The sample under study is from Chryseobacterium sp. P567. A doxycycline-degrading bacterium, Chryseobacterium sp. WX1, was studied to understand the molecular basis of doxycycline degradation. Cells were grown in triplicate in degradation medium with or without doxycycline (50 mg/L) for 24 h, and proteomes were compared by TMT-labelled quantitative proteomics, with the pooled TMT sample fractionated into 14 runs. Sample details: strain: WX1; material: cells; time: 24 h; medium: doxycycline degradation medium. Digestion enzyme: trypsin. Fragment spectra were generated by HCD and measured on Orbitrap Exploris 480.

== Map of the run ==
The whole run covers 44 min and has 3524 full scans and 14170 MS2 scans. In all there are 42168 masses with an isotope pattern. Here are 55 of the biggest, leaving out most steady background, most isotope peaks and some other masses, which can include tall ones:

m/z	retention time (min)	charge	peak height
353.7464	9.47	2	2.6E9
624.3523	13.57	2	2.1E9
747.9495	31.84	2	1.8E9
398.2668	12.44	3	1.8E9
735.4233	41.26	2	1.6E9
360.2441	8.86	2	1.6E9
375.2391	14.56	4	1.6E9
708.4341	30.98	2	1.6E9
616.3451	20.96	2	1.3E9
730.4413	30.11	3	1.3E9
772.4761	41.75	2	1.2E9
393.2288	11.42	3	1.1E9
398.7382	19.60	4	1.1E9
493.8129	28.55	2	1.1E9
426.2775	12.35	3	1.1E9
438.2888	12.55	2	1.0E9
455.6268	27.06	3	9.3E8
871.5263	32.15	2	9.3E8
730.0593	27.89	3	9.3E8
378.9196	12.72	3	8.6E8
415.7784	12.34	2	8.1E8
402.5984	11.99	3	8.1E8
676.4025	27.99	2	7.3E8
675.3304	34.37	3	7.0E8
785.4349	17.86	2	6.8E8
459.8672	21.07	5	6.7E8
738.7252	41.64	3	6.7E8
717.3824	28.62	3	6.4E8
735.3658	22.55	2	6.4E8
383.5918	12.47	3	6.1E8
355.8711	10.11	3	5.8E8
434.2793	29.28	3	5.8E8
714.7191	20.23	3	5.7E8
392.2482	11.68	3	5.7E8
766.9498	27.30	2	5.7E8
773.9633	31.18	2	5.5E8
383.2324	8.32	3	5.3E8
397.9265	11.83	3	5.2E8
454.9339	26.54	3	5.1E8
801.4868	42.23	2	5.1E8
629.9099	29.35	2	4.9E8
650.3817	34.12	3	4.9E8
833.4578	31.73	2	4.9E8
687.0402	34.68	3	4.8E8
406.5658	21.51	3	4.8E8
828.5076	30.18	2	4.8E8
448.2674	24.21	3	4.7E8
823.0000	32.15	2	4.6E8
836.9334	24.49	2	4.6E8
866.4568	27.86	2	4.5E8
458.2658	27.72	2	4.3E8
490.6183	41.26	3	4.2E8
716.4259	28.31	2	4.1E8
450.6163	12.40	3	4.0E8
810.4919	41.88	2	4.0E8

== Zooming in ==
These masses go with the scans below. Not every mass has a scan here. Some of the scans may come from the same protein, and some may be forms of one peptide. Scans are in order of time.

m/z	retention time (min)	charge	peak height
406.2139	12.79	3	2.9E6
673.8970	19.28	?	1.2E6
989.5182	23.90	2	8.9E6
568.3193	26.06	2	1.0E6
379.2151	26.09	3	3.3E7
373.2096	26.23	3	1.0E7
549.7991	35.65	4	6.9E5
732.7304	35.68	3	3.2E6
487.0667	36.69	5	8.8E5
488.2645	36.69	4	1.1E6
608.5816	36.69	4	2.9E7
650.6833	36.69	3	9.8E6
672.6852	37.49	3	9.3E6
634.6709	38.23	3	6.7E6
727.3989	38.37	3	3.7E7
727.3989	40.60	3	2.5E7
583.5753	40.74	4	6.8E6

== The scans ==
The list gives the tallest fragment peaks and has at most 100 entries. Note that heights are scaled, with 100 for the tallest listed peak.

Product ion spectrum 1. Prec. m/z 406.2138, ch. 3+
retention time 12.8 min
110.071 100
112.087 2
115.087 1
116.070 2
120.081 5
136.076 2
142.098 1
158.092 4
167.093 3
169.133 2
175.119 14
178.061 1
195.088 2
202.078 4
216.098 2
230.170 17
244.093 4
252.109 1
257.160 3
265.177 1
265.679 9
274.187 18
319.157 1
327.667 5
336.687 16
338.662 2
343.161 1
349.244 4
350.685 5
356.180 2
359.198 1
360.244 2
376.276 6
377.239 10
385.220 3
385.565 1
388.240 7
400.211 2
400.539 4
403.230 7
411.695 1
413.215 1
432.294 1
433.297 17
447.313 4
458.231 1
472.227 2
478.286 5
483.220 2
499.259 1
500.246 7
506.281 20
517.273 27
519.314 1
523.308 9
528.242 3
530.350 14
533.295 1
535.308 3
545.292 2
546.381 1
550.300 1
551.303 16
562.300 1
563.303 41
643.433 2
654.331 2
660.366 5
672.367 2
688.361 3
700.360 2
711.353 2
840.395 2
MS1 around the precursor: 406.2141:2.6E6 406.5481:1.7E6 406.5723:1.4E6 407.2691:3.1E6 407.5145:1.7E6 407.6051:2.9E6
Peak identities:
  175.119 y1+
  274.187 y2+
  403.230 y3+
  517.273 y4+
  654.331 y5+
  327.667 y5++
  711.353 y6+
  356.180 y6++
  840.395 y7+
  377.239 b1+
  506.281 b2+
  563.303 b3+
  700.360 b4+
  350.685 b4++
  472.227 b6++
  158.092 y1-NH3+
  257.160 y2-NH3+
  385.220 y3-H2O+
  499.259 y4-H2O+
  500.246 y4-NH3+
  319.157 y5-NH3++
  411.695 y7-H2O++
  545.292 b3-H2O+
  349.244 a1+
  478.286 a2+
  535.308 a3+
  672.367 a4+
  400.211 prec-H2O+++
  400.539 prec-NH3+++
  167.093 GH-CO internal
  195.088 GH internal
  216.098 NE-CO internal
  244.093 NE internal
  252.109 HN internal
  343.161 NEV internal
  110.071 imm(H)
  112.087 imm(R-NH3)
  120.081 imm(F)
  230.170 tag ion
Best candidate: [+229.1629]-FEGHNEVR - 0.99
From: Thioredoxin family protein (EU348_06585, A0A411DKH4, Chryseobacterium indologenes)

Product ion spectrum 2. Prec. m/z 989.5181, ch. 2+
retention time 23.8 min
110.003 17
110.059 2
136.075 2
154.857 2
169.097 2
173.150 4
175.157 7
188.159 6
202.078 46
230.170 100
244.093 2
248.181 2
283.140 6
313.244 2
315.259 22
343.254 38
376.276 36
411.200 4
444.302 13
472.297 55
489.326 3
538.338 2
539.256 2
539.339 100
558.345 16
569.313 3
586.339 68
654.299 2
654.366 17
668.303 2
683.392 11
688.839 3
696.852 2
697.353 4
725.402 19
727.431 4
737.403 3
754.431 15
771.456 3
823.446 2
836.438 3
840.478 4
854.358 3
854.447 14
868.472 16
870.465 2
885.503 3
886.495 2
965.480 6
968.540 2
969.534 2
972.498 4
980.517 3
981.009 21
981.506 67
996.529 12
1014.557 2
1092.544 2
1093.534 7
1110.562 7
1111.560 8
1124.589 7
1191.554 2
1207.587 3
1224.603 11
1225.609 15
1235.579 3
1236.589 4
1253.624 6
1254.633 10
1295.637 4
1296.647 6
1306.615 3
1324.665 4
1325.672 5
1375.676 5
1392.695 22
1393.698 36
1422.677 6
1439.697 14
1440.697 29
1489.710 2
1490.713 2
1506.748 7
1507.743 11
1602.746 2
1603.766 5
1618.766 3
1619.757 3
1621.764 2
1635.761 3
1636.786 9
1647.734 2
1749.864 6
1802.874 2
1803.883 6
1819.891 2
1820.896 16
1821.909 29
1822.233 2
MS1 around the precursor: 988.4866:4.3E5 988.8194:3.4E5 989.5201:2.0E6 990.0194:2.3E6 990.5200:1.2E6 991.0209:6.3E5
Peak identities:
  376.276 y1+
  539.339 y2+
  654.366 y3+
  725.402 y4+
  854.447 y5+
  1110.562 y7+
  1224.603 y8+
  1295.637 y9+
  1392.695 y10+
  696.852 y10++
  1506.748 y11+
  343.254 b1+
  472.297 b2+
  586.339 b3+
  683.392 b4+
  754.431 b5+
  868.472 b6+
  996.529 b7+
  1124.589 b8+
  1253.624 b9+
  1324.665 b10+
  1439.697 b11+
  1602.746 b12+
  836.438 y5-H2O+
  965.480 y6-NH3+
  1092.544 y7-H2O+
  1093.534 y7-NH3+
  1207.587 y8-NH3+
  1375.676 y10-NH3+
  1489.710 y11-NH3+
  1618.766 y12-NH3+
  569.313 b3-NH3+
  737.403 b5-NH3+
  1422.677 b11-NH3+
  315.259 a1+
  444.302 a2+
  558.345 a3+
  840.478 a6+
  968.540 a7+
  980.517 prec-H2O++
  981.009 prec-NH3++
  169.097 PA internal
  244.093 EN internal
  283.140 NPA internal
  411.200 PANQ internal
  539.256 PANQQ internal
  668.303 PANQQE internal
  136.075 imm(Y)
  230.170 tag ion
  1111.560 y7+ isotope
  1225.609 y8+ isotope
  1296.647 y9+ isotope
  1325.672 b10+ isotope
  1393.698 y10+ isotope
  1490.713 y11-NH3+ isotope
  1507.743 y11+ isotope
  1619.757 y12-NH3+ isotope
Best candidate: [+229.1629]-LENPANQQEADYK[+229.1629] - 0.99
From: a variant or close relative of Thioredoxin family protein (EU348_06585, A0A411DKH4, Chryseobacterium indologenes)

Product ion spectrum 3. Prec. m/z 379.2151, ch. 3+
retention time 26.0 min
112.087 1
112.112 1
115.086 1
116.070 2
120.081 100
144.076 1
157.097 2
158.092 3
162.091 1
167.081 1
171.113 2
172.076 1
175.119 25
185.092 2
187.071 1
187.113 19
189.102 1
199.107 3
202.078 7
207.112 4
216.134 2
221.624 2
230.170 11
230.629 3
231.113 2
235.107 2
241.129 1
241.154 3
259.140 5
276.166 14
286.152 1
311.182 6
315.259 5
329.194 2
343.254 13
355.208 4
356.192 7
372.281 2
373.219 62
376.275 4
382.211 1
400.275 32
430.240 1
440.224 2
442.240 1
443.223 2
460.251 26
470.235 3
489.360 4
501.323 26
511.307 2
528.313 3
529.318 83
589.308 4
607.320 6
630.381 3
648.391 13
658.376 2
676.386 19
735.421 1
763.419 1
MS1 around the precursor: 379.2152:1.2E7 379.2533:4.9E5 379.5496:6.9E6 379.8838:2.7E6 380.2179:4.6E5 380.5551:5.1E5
Peak identities:
  175.119 y1+
  276.166 y2+
  373.219 y3+
  187.113 y3++
  460.251 y4+
  230.629 y4++
  607.320 y5+
  343.254 b1+
  400.275 b2+
  529.318 b3+
  676.386 b4+
  763.419 b5+
  158.092 y1-NH3+
  259.140 y2-NH3+
  355.208 y3-H2O+
  356.192 y3-NH3+
  442.240 y4-H2O+
  443.223 y4-NH3+
  221.624 y4-H2O++
  589.308 y5-H2O+
  511.307 b3-H2O+
  658.376 b4-H2O+
  315.259 a1+
  372.281 a2+
  501.323 a3+
  648.391 a4+
  735.421 a5+
  157.097 SP-CO internal
  167.081 SP-H2O internal
  171.113 PT-CO internal
  185.092 SP internal
  187.071 GE internal
  199.107 PT internal
  207.112 FS-CO internal
  235.107 FS internal
  112.087 imm(R-NH3)
  120.081 imm(F)
  230.170 tag ion
Best candidate: [+229.1629]-LGEFSPTR - 0.99
From: Small ribosomal subunit protein uS19 (rpsS, A0A0N0IVC5, Chryseobacterium indologenes)

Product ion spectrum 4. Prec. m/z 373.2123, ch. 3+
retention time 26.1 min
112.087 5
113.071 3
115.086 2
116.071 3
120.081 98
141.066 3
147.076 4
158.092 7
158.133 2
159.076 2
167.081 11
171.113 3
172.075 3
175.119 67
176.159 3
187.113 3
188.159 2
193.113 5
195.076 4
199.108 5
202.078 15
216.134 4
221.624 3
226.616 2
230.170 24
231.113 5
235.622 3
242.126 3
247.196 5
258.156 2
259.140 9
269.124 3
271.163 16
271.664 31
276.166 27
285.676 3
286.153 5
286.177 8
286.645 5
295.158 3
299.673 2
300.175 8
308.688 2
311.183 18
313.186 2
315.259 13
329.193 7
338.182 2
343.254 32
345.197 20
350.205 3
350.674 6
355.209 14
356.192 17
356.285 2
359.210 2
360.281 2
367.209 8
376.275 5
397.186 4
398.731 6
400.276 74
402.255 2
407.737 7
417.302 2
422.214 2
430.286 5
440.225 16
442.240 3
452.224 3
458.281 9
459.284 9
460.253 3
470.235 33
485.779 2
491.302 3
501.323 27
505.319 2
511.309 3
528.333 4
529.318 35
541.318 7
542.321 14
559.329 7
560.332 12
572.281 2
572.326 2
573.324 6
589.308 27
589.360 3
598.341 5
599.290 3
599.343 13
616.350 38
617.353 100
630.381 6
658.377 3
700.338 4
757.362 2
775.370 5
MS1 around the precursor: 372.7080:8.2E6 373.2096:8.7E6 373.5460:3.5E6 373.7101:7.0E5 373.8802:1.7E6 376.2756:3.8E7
Relative to scan 3, this peptide measures about 18.01 Da lighter. Recurring here: that scan's b1+, b2+, b3+, y1+, y2+ and y3++. Moved by the same mass, divided by the ion's charge: that scan's y4+ to 442.240, y4++ to 221.624, y5+ to 589.308.
Peak identities:
  175.119 y1+
  276.166 y2+
  187.113 y3++
  442.240 y4+
  221.624 y4++
  589.308 y5+
  295.158 y5++
  775.370 y7+
  343.254 b1+
  400.276 b2+
  529.318 b3+
  158.092 y1-NH3+
  258.156 y2-H2O+
  259.140 y2-NH3+
  355.209 y3-H2O+
  356.192 y3-NH3+
  572.281 y5-NH3+
  286.153 y5-H2O++
  286.645 y5-NH3++
  700.338 y6-H2O+
  350.674 y6-H2O++
  757.362 y7-H2O+
  511.309 b3-H2O+
  658.377 b4-H2O+
  315.259 a1+
  501.323 a3+
  367.209 prec-H2O+++
  167.081 S[-18.0106]P internal
  171.113 PT-CO internal
  199.108 PT internal
  112.087 imm(R-NH3)
  120.081 imm(F)
  230.170 tag ion
Best candidate: [+229.1629]-LGEFS[-18.0106]PTR - 0.70; alternatively something unlisted - 0.30
From: Small ribosomal subunit protein uS19 (rpsS, A0A0N0IVC5, Chryseobacterium indologenes), if the peptide is right

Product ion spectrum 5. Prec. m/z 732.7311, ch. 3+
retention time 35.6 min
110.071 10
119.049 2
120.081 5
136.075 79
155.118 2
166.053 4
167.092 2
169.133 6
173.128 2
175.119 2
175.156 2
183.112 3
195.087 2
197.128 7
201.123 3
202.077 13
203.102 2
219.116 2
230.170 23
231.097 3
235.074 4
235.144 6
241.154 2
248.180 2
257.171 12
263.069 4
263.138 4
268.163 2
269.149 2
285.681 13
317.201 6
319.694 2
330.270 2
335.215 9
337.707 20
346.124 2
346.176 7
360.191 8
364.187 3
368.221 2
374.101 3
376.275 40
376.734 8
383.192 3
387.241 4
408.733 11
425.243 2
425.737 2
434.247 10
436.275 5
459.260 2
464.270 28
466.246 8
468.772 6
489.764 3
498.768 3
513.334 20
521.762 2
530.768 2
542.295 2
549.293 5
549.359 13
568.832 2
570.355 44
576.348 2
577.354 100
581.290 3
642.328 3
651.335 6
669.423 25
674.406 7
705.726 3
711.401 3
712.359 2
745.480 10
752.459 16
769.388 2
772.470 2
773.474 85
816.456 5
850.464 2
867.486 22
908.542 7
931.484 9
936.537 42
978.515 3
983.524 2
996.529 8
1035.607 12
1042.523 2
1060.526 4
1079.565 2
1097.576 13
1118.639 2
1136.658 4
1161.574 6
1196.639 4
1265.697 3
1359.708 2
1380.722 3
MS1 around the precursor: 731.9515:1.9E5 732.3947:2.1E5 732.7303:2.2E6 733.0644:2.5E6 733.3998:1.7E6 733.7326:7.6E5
Peak identities:
  376.275 y1+
  513.334 y2+
  257.171 y2++
  570.355 y3+
  285.681 y3++
  669.423 y4+
  335.215 y4++
  816.456 y5+
  408.733 y5++
  931.484 y6+
  466.246 y6++
  1060.526 y7+
  530.768 y7++
  1161.574 y8+
  581.290 y8++
  712.359 y10++
  317.201 b1+
  464.270 b2+
  577.354 b3+
  674.406 b4+
  773.474 b5+
  936.537 b6+
  1035.607 b7+
  1136.658 b8+
  1265.697 b9+
  1380.722 b10+
  752.459 y5-CH4SO+
  376.734 y5-CH4SO++
  867.486 y6-CH4SO+
  434.247 y6-CH4SO++
  996.529 y7-CH4SO+
  1042.523 y7-H2O+
  498.768 y7-CH4SO++
  521.762 y7-H2O++
  1097.576 y8-CH4SO+
  549.293 y8-CH4SO++
  1196.639 y9-CH4SO+
  1359.708 y10-CH4SO+
  1118.639 b8-H2O+
  436.275 a2+
  549.359 a3+
  745.480 a5+
  908.542 a6+
  711.401 prec-CH4SO+++
  167.092 GH-CO internal
  169.133 PV-CO internal
  173.128 VT-CO internal
  183.112 VT-H2O internal
  195.087 GH internal
  197.128 PV internal
  201.123 VT internal
  203.102 TE-CO internal
  231.097 TE internal
  235.074 N[+0.9840]M[+15.9949]-CO internal
  235.144 VY-CO internal
  263.069 N[+0.9840]M[+15.9949] internal
  263.138 VY internal
  346.124 TEN[+0.9840] internal
  346.176 YVT-H2O internal
  360.191 PVY internal
  364.187 YVT internal
  459.260 PVYV internal
  110.071 imm(H)
  120.081 imm(F)
  136.075 imm(Y)
  230.170 tag ion
Best candidate: [+229.1629]-SFIPVYVTEN[+0.9840]M[+15.9949]VGHK[+229.1629] - 0.99
From: Small ribosomal subunit protein uS19 (rpsS, A0A0N0IVC5, Chryseobacterium indologenes)

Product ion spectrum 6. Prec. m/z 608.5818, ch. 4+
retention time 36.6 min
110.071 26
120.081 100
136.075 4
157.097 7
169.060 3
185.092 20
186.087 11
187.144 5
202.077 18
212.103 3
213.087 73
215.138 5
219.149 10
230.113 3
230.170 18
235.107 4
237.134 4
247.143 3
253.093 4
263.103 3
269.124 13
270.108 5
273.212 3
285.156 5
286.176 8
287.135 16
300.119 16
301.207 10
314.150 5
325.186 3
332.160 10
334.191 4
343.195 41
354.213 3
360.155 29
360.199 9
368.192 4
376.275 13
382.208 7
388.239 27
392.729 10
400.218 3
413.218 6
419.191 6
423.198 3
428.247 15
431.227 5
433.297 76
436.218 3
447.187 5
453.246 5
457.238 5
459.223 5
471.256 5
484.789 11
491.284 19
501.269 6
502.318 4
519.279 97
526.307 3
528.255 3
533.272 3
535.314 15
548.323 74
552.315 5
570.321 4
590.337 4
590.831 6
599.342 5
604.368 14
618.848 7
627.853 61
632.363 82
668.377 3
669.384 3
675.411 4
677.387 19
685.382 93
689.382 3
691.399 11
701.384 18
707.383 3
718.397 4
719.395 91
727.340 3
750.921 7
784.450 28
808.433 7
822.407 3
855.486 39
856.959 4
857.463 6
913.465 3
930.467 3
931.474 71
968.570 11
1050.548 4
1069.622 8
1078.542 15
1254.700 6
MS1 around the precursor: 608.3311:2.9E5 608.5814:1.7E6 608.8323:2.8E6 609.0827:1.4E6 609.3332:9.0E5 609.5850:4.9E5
Peak identities:
  376.275 y1+
  433.297 y2+
  548.323 y3+
  685.382 y4+
  343.195 y4++
  784.450 y5+
  392.729 y5++
  855.486 y6+
  428.247 y6++
  968.570 y7+
  484.789 y7++
  1069.622 y8+
  535.314 y8++
  599.342 y9++
  1254.700 y10+
  627.853 y10++
  677.387 y11++
  750.921 y12++
  808.433 y13++
  856.959 y14++
  301.207 b1+
  388.239 b2+
  519.279 b3+
  632.363 b4+
  719.395 b5+
  931.474 b7+
  1078.542 b8+
  526.307 y8-H2O++
  590.337 y9-H2O++
  590.831 y9-NH3++
  618.848 y10-H2O++
  668.377 y11-H2O++
  501.269 b3-H2O+
  701.384 b5-H2O+
  913.465 b7-H2O+
  273.212 a1+
  491.284 a3+
  604.368 a4+
  691.399 a5+
  1050.548 a8+
  157.097 VG internal
  185.092 SP internal
  186.087 GQ internal
  187.144 TI-CO internal
  212.103 QT-H2O internal
  213.087 PD internal
  215.138 TI internal
  219.149 FV-CO internal
  230.113 QT internal
  235.107 DF-CO internal
  237.134 VH internal
  247.143 FV internal
  253.093 HN[+0.9840] internal
  263.103 DF internal
  269.124 GQT-H2O internal
  285.156 VGQ internal
  286.176 TIA internal
  287.135 GQT internal
  300.119 SPD internal
  360.155 PDF internal
  400.218 GQTI internal
  419.191 DFVG internal
  423.198 AVHN[+0.9840] internal
  447.187 SPDF internal
  459.223 PDFV internal
  110.071 imm(H)
  120.081 imm(F)
  230.170 tag ion
  857.463 y14++ isotope
Best candidate: [+229.1629]-ASMISPDFVGQTIAVHN[+0.9840]GK[+229.1629] - 0.99
From: Small ribosomal subunit protein uS19 (rpsS, A0A0N0IVC5, Chryseobacterium indologenes)

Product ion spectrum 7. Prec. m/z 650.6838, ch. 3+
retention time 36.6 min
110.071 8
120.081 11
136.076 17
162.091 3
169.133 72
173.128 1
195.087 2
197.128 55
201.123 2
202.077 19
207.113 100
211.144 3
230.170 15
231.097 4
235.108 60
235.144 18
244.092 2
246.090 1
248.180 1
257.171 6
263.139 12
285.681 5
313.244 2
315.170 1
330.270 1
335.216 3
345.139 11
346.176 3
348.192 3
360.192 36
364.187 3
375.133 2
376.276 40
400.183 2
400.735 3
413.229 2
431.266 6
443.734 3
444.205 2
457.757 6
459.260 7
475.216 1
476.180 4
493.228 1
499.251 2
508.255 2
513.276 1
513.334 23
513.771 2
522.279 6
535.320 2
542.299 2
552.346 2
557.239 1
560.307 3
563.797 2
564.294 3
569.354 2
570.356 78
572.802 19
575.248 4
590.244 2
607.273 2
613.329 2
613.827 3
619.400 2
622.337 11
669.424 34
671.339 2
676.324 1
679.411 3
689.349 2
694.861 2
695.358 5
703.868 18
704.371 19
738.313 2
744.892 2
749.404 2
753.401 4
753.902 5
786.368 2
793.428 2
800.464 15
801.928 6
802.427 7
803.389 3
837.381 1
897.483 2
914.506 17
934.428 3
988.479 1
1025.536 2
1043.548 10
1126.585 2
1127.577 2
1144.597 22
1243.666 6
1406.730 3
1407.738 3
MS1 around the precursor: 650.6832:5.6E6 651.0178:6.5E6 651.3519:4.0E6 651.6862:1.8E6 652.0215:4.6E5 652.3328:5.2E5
Relative to scan 5, this peptide measures about 246.14 Da lighter. Recurring here: scan 5's y1+, y2+, y2++, y3+, y3++, y4+ and y4++.
Peak identities:
  376.276 y1+
  513.334 y2+
  257.171 y2++
  570.356 y3+
  285.681 y3++
  669.424 y4+
  335.216 y4++
  800.464 y5+
  400.735 y5++
  914.506 y6+
  457.757 y6++
  1043.548 y7+
  522.279 y7++
  1144.597 y8+
  572.802 y8++
  1243.666 y9+
  622.337 y9++
  1406.730 y10+
  703.868 y10++
  753.401 y11++
  801.928 y12++
  235.108 b2+
  348.192 b3+
  552.346 y3-H2O+
  897.483 y6-NH3+
  1025.536 y7-H2O+
  513.276 y7-H2O++
  513.771 y7-NH3++
  1126.585 y8-H2O+
  1127.577 y8-NH3+
  563.797 y8-H2O++
  564.294 y8-NH3++
  613.329 y9-H2O++
  613.827 y9-NH3++
  694.861 y10-H2O++
  695.358 y10-NH3++
  744.892 y11-NH3++
  207.113 a2+
  169.133 PV-CO internal
  173.128 VT-CO internal
  195.087 GH internal
  197.128 PV internal
  201.123 VT internal
  211.144 IP internal
  231.097 TE internal
  235.144 VY-CO internal
  244.092 EN internal
  246.090 NM internal
  263.139 VY internal
  345.139 TEN internal
  346.176 YVT-H2O internal
  360.192 PVY internal
  364.187 YVT internal
  375.133 ENM internal
  459.260 PVYV internal
  476.180 TENM internal
  493.228 YVTE internal
  560.307 PVYVT internal
  689.349 PVYVTE internal
  110.071 imm(H)
  120.081 imm(F)
  136.076 imm(Y)
  230.170 tag ion
  704.371 y10++ isotope
  753.902 y11++ isotope
  802.427 y12++ isotope
  1407.738 y10+ isotope
Best candidate: SFIPVYVTENMVGHK[+229.1629] - 0.99
From: Small ribosomal subunit protein uS19 (rpsS, A0A0N0IVC5, Chryseobacterium indologenes)

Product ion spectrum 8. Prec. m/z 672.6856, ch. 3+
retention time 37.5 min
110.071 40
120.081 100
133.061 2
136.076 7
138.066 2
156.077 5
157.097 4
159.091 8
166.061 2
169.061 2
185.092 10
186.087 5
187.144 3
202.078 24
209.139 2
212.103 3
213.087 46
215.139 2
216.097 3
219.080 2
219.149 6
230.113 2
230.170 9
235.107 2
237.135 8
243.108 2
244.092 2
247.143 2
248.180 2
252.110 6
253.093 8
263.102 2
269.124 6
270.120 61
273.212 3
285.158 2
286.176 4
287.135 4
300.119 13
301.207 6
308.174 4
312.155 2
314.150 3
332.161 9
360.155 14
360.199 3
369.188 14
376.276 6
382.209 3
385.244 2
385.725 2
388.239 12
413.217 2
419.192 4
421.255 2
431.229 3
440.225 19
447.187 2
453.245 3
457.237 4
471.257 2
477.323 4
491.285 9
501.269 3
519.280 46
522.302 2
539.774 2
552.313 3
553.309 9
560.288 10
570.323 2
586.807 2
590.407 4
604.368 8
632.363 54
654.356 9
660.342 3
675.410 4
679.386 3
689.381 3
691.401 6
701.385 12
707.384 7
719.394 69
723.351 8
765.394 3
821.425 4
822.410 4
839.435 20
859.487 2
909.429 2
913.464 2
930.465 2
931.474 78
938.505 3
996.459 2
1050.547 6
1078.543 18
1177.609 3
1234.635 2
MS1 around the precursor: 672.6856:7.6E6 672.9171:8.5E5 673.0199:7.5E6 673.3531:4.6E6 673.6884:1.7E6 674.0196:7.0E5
Compared with scan 6, this peptide measures about 415.26 Da lighter. Shared peaks include scan 6's b1+, b2+, b3+, b4+, b5+, b7+ and b8+. Moved by the same mass: scan 6's y3+ to 133.061 (y1+ here), y4+ to 270.120 (y2+ here), y5+ to 369.188 (y3+ here), y6+ to 440.225 (y4+ here), y7+ to 553.309 (y5+ here).
Peak identities:
  133.061 y1+
  270.120 y2+
  369.188 y3+
  440.225 y4+
  553.309 y5+
  654.356 y6+
  839.435 y8+
  938.505 y9+
  301.207 b1+
  388.239 b2+
  519.280 b3+
  632.363 b4+
  719.394 b5+
  931.474 b7+
  1078.543 b8+
  1177.609 b9+
  1234.635 b10+
  252.110 y2-H2O+
  253.093 y2-NH3+
  212.103 y4-NH3++
  765.394 y7-NH3+
  821.425 y8-H2O+
  822.410 y8-NH3+
  501.269 b3-H2O+
  701.385 b5-H2O+
  913.464 b7-H2O+
  273.212 a1+
  491.285 a3+
  604.368 a4+
  691.401 a5+
  1050.547 a8+
  157.097 VG internal
  185.092 SP internal
  186.087 GQ internal
  187.144 TI-CO internal
  209.139 VH-CO internal
  213.087 PD internal
  215.139 TI internal
  219.080 SM internal
  219.149 FV-CO internal
  230.113 QT internal
  235.107 DF-CO internal
  237.135 VH internal
  247.143 FV internal
  263.102 DF internal
  269.124 GQT-H2O internal
  285.158 VGQ internal
  286.176 TIA internal
  287.135 GQT internal
  300.119 SPD internal
  308.174 AVH internal
  332.161 SMI internal
  360.155 PDF internal
  385.244 TIAV internal
  419.192 SMIS internal
  421.255 IAVH internal
  447.187 SPDF internal
  110.071 imm(H)
  120.081 imm(F)
  230.170 tag ion
Best candidate: [+229.1629]-ASMISPDFVGQTIAVHN - 0.99
From: Small ribosomal subunit protein uS19 (rpsS, A0A0N0IVC5, Chryseobacterium indologenes)

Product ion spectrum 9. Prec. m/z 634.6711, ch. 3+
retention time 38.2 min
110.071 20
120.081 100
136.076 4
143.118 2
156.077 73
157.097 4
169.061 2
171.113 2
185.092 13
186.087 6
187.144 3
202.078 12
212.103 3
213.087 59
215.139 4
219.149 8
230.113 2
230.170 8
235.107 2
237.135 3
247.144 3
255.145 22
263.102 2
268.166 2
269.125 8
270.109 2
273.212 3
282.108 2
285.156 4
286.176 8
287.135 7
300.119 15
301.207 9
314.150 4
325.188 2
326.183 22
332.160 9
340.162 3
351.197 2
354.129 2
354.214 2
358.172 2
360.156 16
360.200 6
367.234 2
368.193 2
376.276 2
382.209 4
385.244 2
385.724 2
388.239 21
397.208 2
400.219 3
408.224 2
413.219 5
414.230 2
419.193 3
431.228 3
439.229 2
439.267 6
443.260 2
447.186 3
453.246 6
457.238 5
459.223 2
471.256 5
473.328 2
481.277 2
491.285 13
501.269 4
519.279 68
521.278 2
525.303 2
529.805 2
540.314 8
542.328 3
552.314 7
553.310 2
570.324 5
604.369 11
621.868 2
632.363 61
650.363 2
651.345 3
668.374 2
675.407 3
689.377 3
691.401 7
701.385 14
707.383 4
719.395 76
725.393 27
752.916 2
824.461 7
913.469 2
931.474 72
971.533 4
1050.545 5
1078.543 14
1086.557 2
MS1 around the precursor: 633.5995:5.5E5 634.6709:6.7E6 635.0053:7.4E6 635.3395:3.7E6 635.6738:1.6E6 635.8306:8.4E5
Compared with scan 8, the neutral mass is about 114.04 Da lighter. The peaks in common include that scan's b1+, b2+, b3+, b4+, b5+, b7+ and b8+. Moved by the same mass: scan 8's y2+ to 156.077 (y1+ here), y3+ to 255.145 (y2+ here), y4+ to 326.183 (y3+ here), y5+ to 439.267 (y4+ here), y6+ to 540.314 (y5+ here).
Peak identities:
  156.077 y1+
  255.145 y2+
  326.183 y3+
  439.267 y4+
  540.314 y5+
  668.374 y6+
  725.393 y7+
  824.461 y8+
  971.533 y9+
  1086.557 y10+
  301.207 b1+
  388.239 b2+
  519.279 b3+
  632.363 b4+
  719.395 b5+
  931.474 b7+
  1078.543 b8+
  237.135 y2-H2O+
  650.363 y6-H2O+
  651.345 y6-NH3+
  707.383 y7-H2O+
  501.269 b3-H2O+
  701.385 b5-H2O+
  913.469 b7-H2O+
  273.212 a1+
  491.285 a3+
  604.369 a4+
  691.401 a5+
  1050.545 a8+
  143.118 AV-CO internal
  157.097 VG internal
  171.113 AV internal
  185.092 SP internal
  186.087 GQ internal
  187.144 TI-CO internal
  212.103 QT-H2O internal
  213.087 PD internal
  215.139 TI internal
  219.149 FV-CO internal
  230.113 QT internal
  235.107 DF-CO internal
  247.144 FV internal
  263.102 DF internal
  268.166 TIA-H2O internal
  269.125 GQT-H2O internal
  282.108 SPD-H2O internal
  285.156 VGQ internal
  286.176 TIA internal
  287.135 GQT internal
  300.119 SPD internal
  360.156 PDF internal
  385.244 TIAV internal
  400.219 GQTI internal
  419.193 SMIS internal
  447.186 SPDF internal
  459.223 PDFV internal
  110.071 imm(H)
  120.081 imm(F)
  230.170 tag ion
Best candidate: [+229.1629]-ASMISPDFVGQTIAVH - 0.99
From: Small ribosomal subunit protein uS19 (rpsS, A0A0N0IVC5, Chryseobacterium indologenes)

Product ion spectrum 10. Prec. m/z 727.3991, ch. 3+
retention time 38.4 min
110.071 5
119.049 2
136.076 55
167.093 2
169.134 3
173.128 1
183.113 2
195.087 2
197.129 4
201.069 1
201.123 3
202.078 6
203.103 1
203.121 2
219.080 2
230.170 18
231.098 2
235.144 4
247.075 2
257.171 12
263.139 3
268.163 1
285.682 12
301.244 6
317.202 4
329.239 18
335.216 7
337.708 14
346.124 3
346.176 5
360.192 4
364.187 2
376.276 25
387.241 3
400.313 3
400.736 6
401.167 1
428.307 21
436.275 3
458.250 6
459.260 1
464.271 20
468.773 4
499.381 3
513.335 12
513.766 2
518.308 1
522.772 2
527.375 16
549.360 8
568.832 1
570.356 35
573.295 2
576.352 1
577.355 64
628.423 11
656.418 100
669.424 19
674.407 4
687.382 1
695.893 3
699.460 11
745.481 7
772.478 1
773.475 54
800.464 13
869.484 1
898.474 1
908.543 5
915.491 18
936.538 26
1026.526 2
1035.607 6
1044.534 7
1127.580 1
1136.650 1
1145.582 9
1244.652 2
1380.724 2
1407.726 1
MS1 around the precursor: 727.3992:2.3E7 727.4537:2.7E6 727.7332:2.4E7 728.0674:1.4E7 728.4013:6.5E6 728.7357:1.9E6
Relative to scan 5, this peptide measures about 16.00 Da lighter. Recurring here: that scan's b10+, y1+, y2+, y2++, y3+, y3++, y4+ and y4++. Shifted by that mass, divided by the ion's charge: that scan's y5+ to 800.464, y5++ to 400.736, y6+ to 915.491, y6++ to 458.250, y7+ to 1044.534.
Peak identities:
  376.276 y1+
  513.335 y2+
  257.171 y2++
  570.356 y3+
  285.682 y3++
  669.424 y4+
  335.216 y4++
  800.464 y5+
  400.736 y5++
  915.491 y6+
  458.250 y6++
  1044.534 y7+
  522.772 y7++
  1145.582 y8+
  573.295 y8++
  1244.652 y9+
  1407.726 y10+
  317.202 b1+
  464.271 b2+
  577.355 b3+
  674.407 b4+
  773.475 b5+
  936.538 b6+
  1035.607 b7+
  1136.650 b8+
  1380.724 b10+
  898.474 y6-NH3+
  1026.526 y7-H2O+
  513.766 y7-H2O++
  1127.580 y8-H2O+
  436.275 a2+
  549.360 a3+
  745.481 a5+
  908.543 a6+
  167.093 GH-CO internal
  169.134 PV-CO internal
  173.128 VT-CO internal
  183.113 VT-H2O internal
  195.087 GH internal
  197.129 PV internal
  201.123 VT internal
  203.103 TE-CO internal
  219.080 N[+0.9840]M-CO internal
  231.098 TE internal
  235.144 VY-CO internal
  247.075 N[+0.9840]M internal
  263.139 VY internal
  346.124 TEN[+0.9840] internal
  346.176 YVT-H2O internal
  360.192 PVY internal
  364.187 YVT internal
  459.260 PVYV internal
  110.071 imm(H)
  136.076 imm(Y)
  230.170 tag ion
Best candidate: [+229.1629]-SFIPVYVTEN[+0.9840]MVGHK[+229.1629] - 0.99
From: Small ribosomal subunit protein uS19 (rpsS, A0A0N0IVC5, Chryseobacterium indologenes)

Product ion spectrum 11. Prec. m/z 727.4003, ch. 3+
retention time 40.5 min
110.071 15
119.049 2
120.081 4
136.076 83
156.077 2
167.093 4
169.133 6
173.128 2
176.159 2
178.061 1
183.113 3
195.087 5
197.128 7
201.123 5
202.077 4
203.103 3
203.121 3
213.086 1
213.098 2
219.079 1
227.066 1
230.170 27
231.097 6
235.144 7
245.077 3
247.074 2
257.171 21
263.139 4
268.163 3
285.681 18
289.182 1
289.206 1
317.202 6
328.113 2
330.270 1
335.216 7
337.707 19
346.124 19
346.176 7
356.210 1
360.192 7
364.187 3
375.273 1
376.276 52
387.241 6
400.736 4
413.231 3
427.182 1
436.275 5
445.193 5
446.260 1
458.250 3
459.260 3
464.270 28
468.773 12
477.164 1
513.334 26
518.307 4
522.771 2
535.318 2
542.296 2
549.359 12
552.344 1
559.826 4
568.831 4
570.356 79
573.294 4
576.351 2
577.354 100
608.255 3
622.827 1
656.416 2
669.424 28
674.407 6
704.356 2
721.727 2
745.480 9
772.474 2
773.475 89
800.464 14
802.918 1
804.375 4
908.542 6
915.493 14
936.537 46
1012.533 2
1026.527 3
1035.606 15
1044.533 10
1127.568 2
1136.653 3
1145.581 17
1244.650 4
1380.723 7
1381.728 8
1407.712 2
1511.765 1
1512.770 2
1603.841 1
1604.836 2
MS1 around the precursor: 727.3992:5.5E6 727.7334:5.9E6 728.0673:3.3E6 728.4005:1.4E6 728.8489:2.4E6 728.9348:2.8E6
The same precursor as scan 10, but 2 min later. The peaks in common include that scan's y6+, y6++, y7+, y7++, y8+, y8++, y9+ and y10+.
Peak identities:
  376.276 y1+
  513.334 y2+
  257.171 y2++
  570.356 y3+
  285.681 y3++
  669.424 y4+
  335.216 y4++
  800.464 y5+
  400.736 y5++
  915.493 y6+
  458.250 y6++
  1044.533 y7+
  522.771 y7++
  1145.581 y8+
  573.294 y8++
  1244.650 y9+
  622.827 y9++
  1407.712 y10+
  704.356 y10++
  1603.841 y12+
  317.202 b1+
  464.270 b2+
  577.354 b3+
  674.407 b4+
  773.475 b5+
  936.537 b6+
  1035.606 b7+
  1136.653 b8+
  1380.723 b10+
  1511.765 b11+
  552.344 y3-H2O+
  1026.527 y7-H2O+
  1127.568 y8-H2O+
  446.260 b2-H2O+
  289.206 a1+
  436.275 a2+
  549.359 a3+
  745.480 a5+
  908.542 a6+
  721.727 prec-NH3+++
  167.093 GH-CO internal
  169.133 PV-CO internal
  173.128 VT-CO internal
  183.113 VT-H2O internal
  195.087 GH internal
  197.128 PV internal
  201.123 VT internal
  203.103 TE-CO internal
  213.086 TE-H2O internal
  219.079 N[+0.9840]M-CO internal
  227.066 EN[+0.9840]-H2O internal
  231.097 TE internal
  235.144 VY-CO internal
  245.077 EN[+0.9840] internal
  247.074 N[+0.9840]M internal
  263.139 VY internal
  328.113 TEN[+0.9840]-H2O internal
  346.124 TEN[+0.9840] internal
  346.176 YVT-H2O internal
  360.192 PVY internal
  364.187 YVT internal
  445.193 VTEN[+0.9840] internal
  459.260 PVYV internal
  477.164 TEN[+0.9840]M internal
  110.071 imm(H)
  120.081 imm(F)
  136.076 imm(Y)
  230.170 tag ion
  1381.728 b10+ isotope
  1512.770 b11+ isotope
  1604.836 y12+ isotope
Best candidate: [+229.1629]-SFIPVYVTEN[+0.9840]MVGHK[+229.1629] - 0.99
From: Small ribosomal subunit protein uS19 (rpsS, A0A0N0IVC5, Chryseobacterium indologenes)

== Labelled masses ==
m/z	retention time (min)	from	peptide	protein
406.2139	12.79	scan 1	[+229.1629]-FEGHNEVR	Thioredoxin family protein (A0A411DKH4)
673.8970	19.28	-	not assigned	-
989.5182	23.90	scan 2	[+229.1629]-LENPANQQEADYK[+229.1629]	a variant or close relative of Thioredoxin family protein (A0A411DKH4)
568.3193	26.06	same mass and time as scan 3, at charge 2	[+229.1629]-LGEFSPTR	rpsS
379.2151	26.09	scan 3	[+229.1629]-LGEFSPTR	rpsS
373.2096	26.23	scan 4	[+229.1629]-LGEFS[-18.0106]PTR (uncertain)	rpsS, if the peptide is right
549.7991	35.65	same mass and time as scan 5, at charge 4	[+229.1629]-SFIPVYVTEN[+0.9840]M[+15.9949]VGHK[+229.1629]	rpsS
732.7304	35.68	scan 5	[+229.1629]-SFIPVYVTEN[+0.9840]M[+15.9949]VGHK[+229.1629]	rpsS
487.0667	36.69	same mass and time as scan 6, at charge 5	[+229.1629]-ASMISPDFVGQTIAVHN[+0.9840]GK[+229.1629]	rpsS
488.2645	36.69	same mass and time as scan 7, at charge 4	SFIPVYVTENMVGHK[+229.1629]	rpsS
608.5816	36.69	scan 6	[+229.1629]-ASMISPDFVGQTIAVHN[+0.9840]GK[+229.1629]	rpsS
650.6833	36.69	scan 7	SFIPVYVTENMVGHK[+229.1629]	rpsS
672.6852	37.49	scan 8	[+229.1629]-ASMISPDFVGQTIAVHN	rpsS
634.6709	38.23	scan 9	[+229.1629]-ASMISPDFVGQTIAVH	rpsS
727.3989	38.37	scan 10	[+229.1629]-SFIPVYVTEN[+0.9840]MVGHK[+229.1629]	rpsS
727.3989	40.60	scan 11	[+229.1629]-SFIPVYVTEN[+0.9840]MVGHK[+229.1629]	rpsS
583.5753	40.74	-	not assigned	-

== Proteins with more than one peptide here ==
- Scans 1 and 2: 2 peptides of Thioredoxin family protein (EU348_06585, A0A411DKH4, Chryseobacterium indologenes) or of its close relatives.
- Scans 3, 5, 6, 7, 8, 9, 10 and 11: 5 peptides of Small ribosomal subunit protein uS19 (rpsS, A0A0N0IVC5, Chryseobacterium indologenes). These scans cover residues 37-78 of its 92 residues. Scan 4 may belong here too.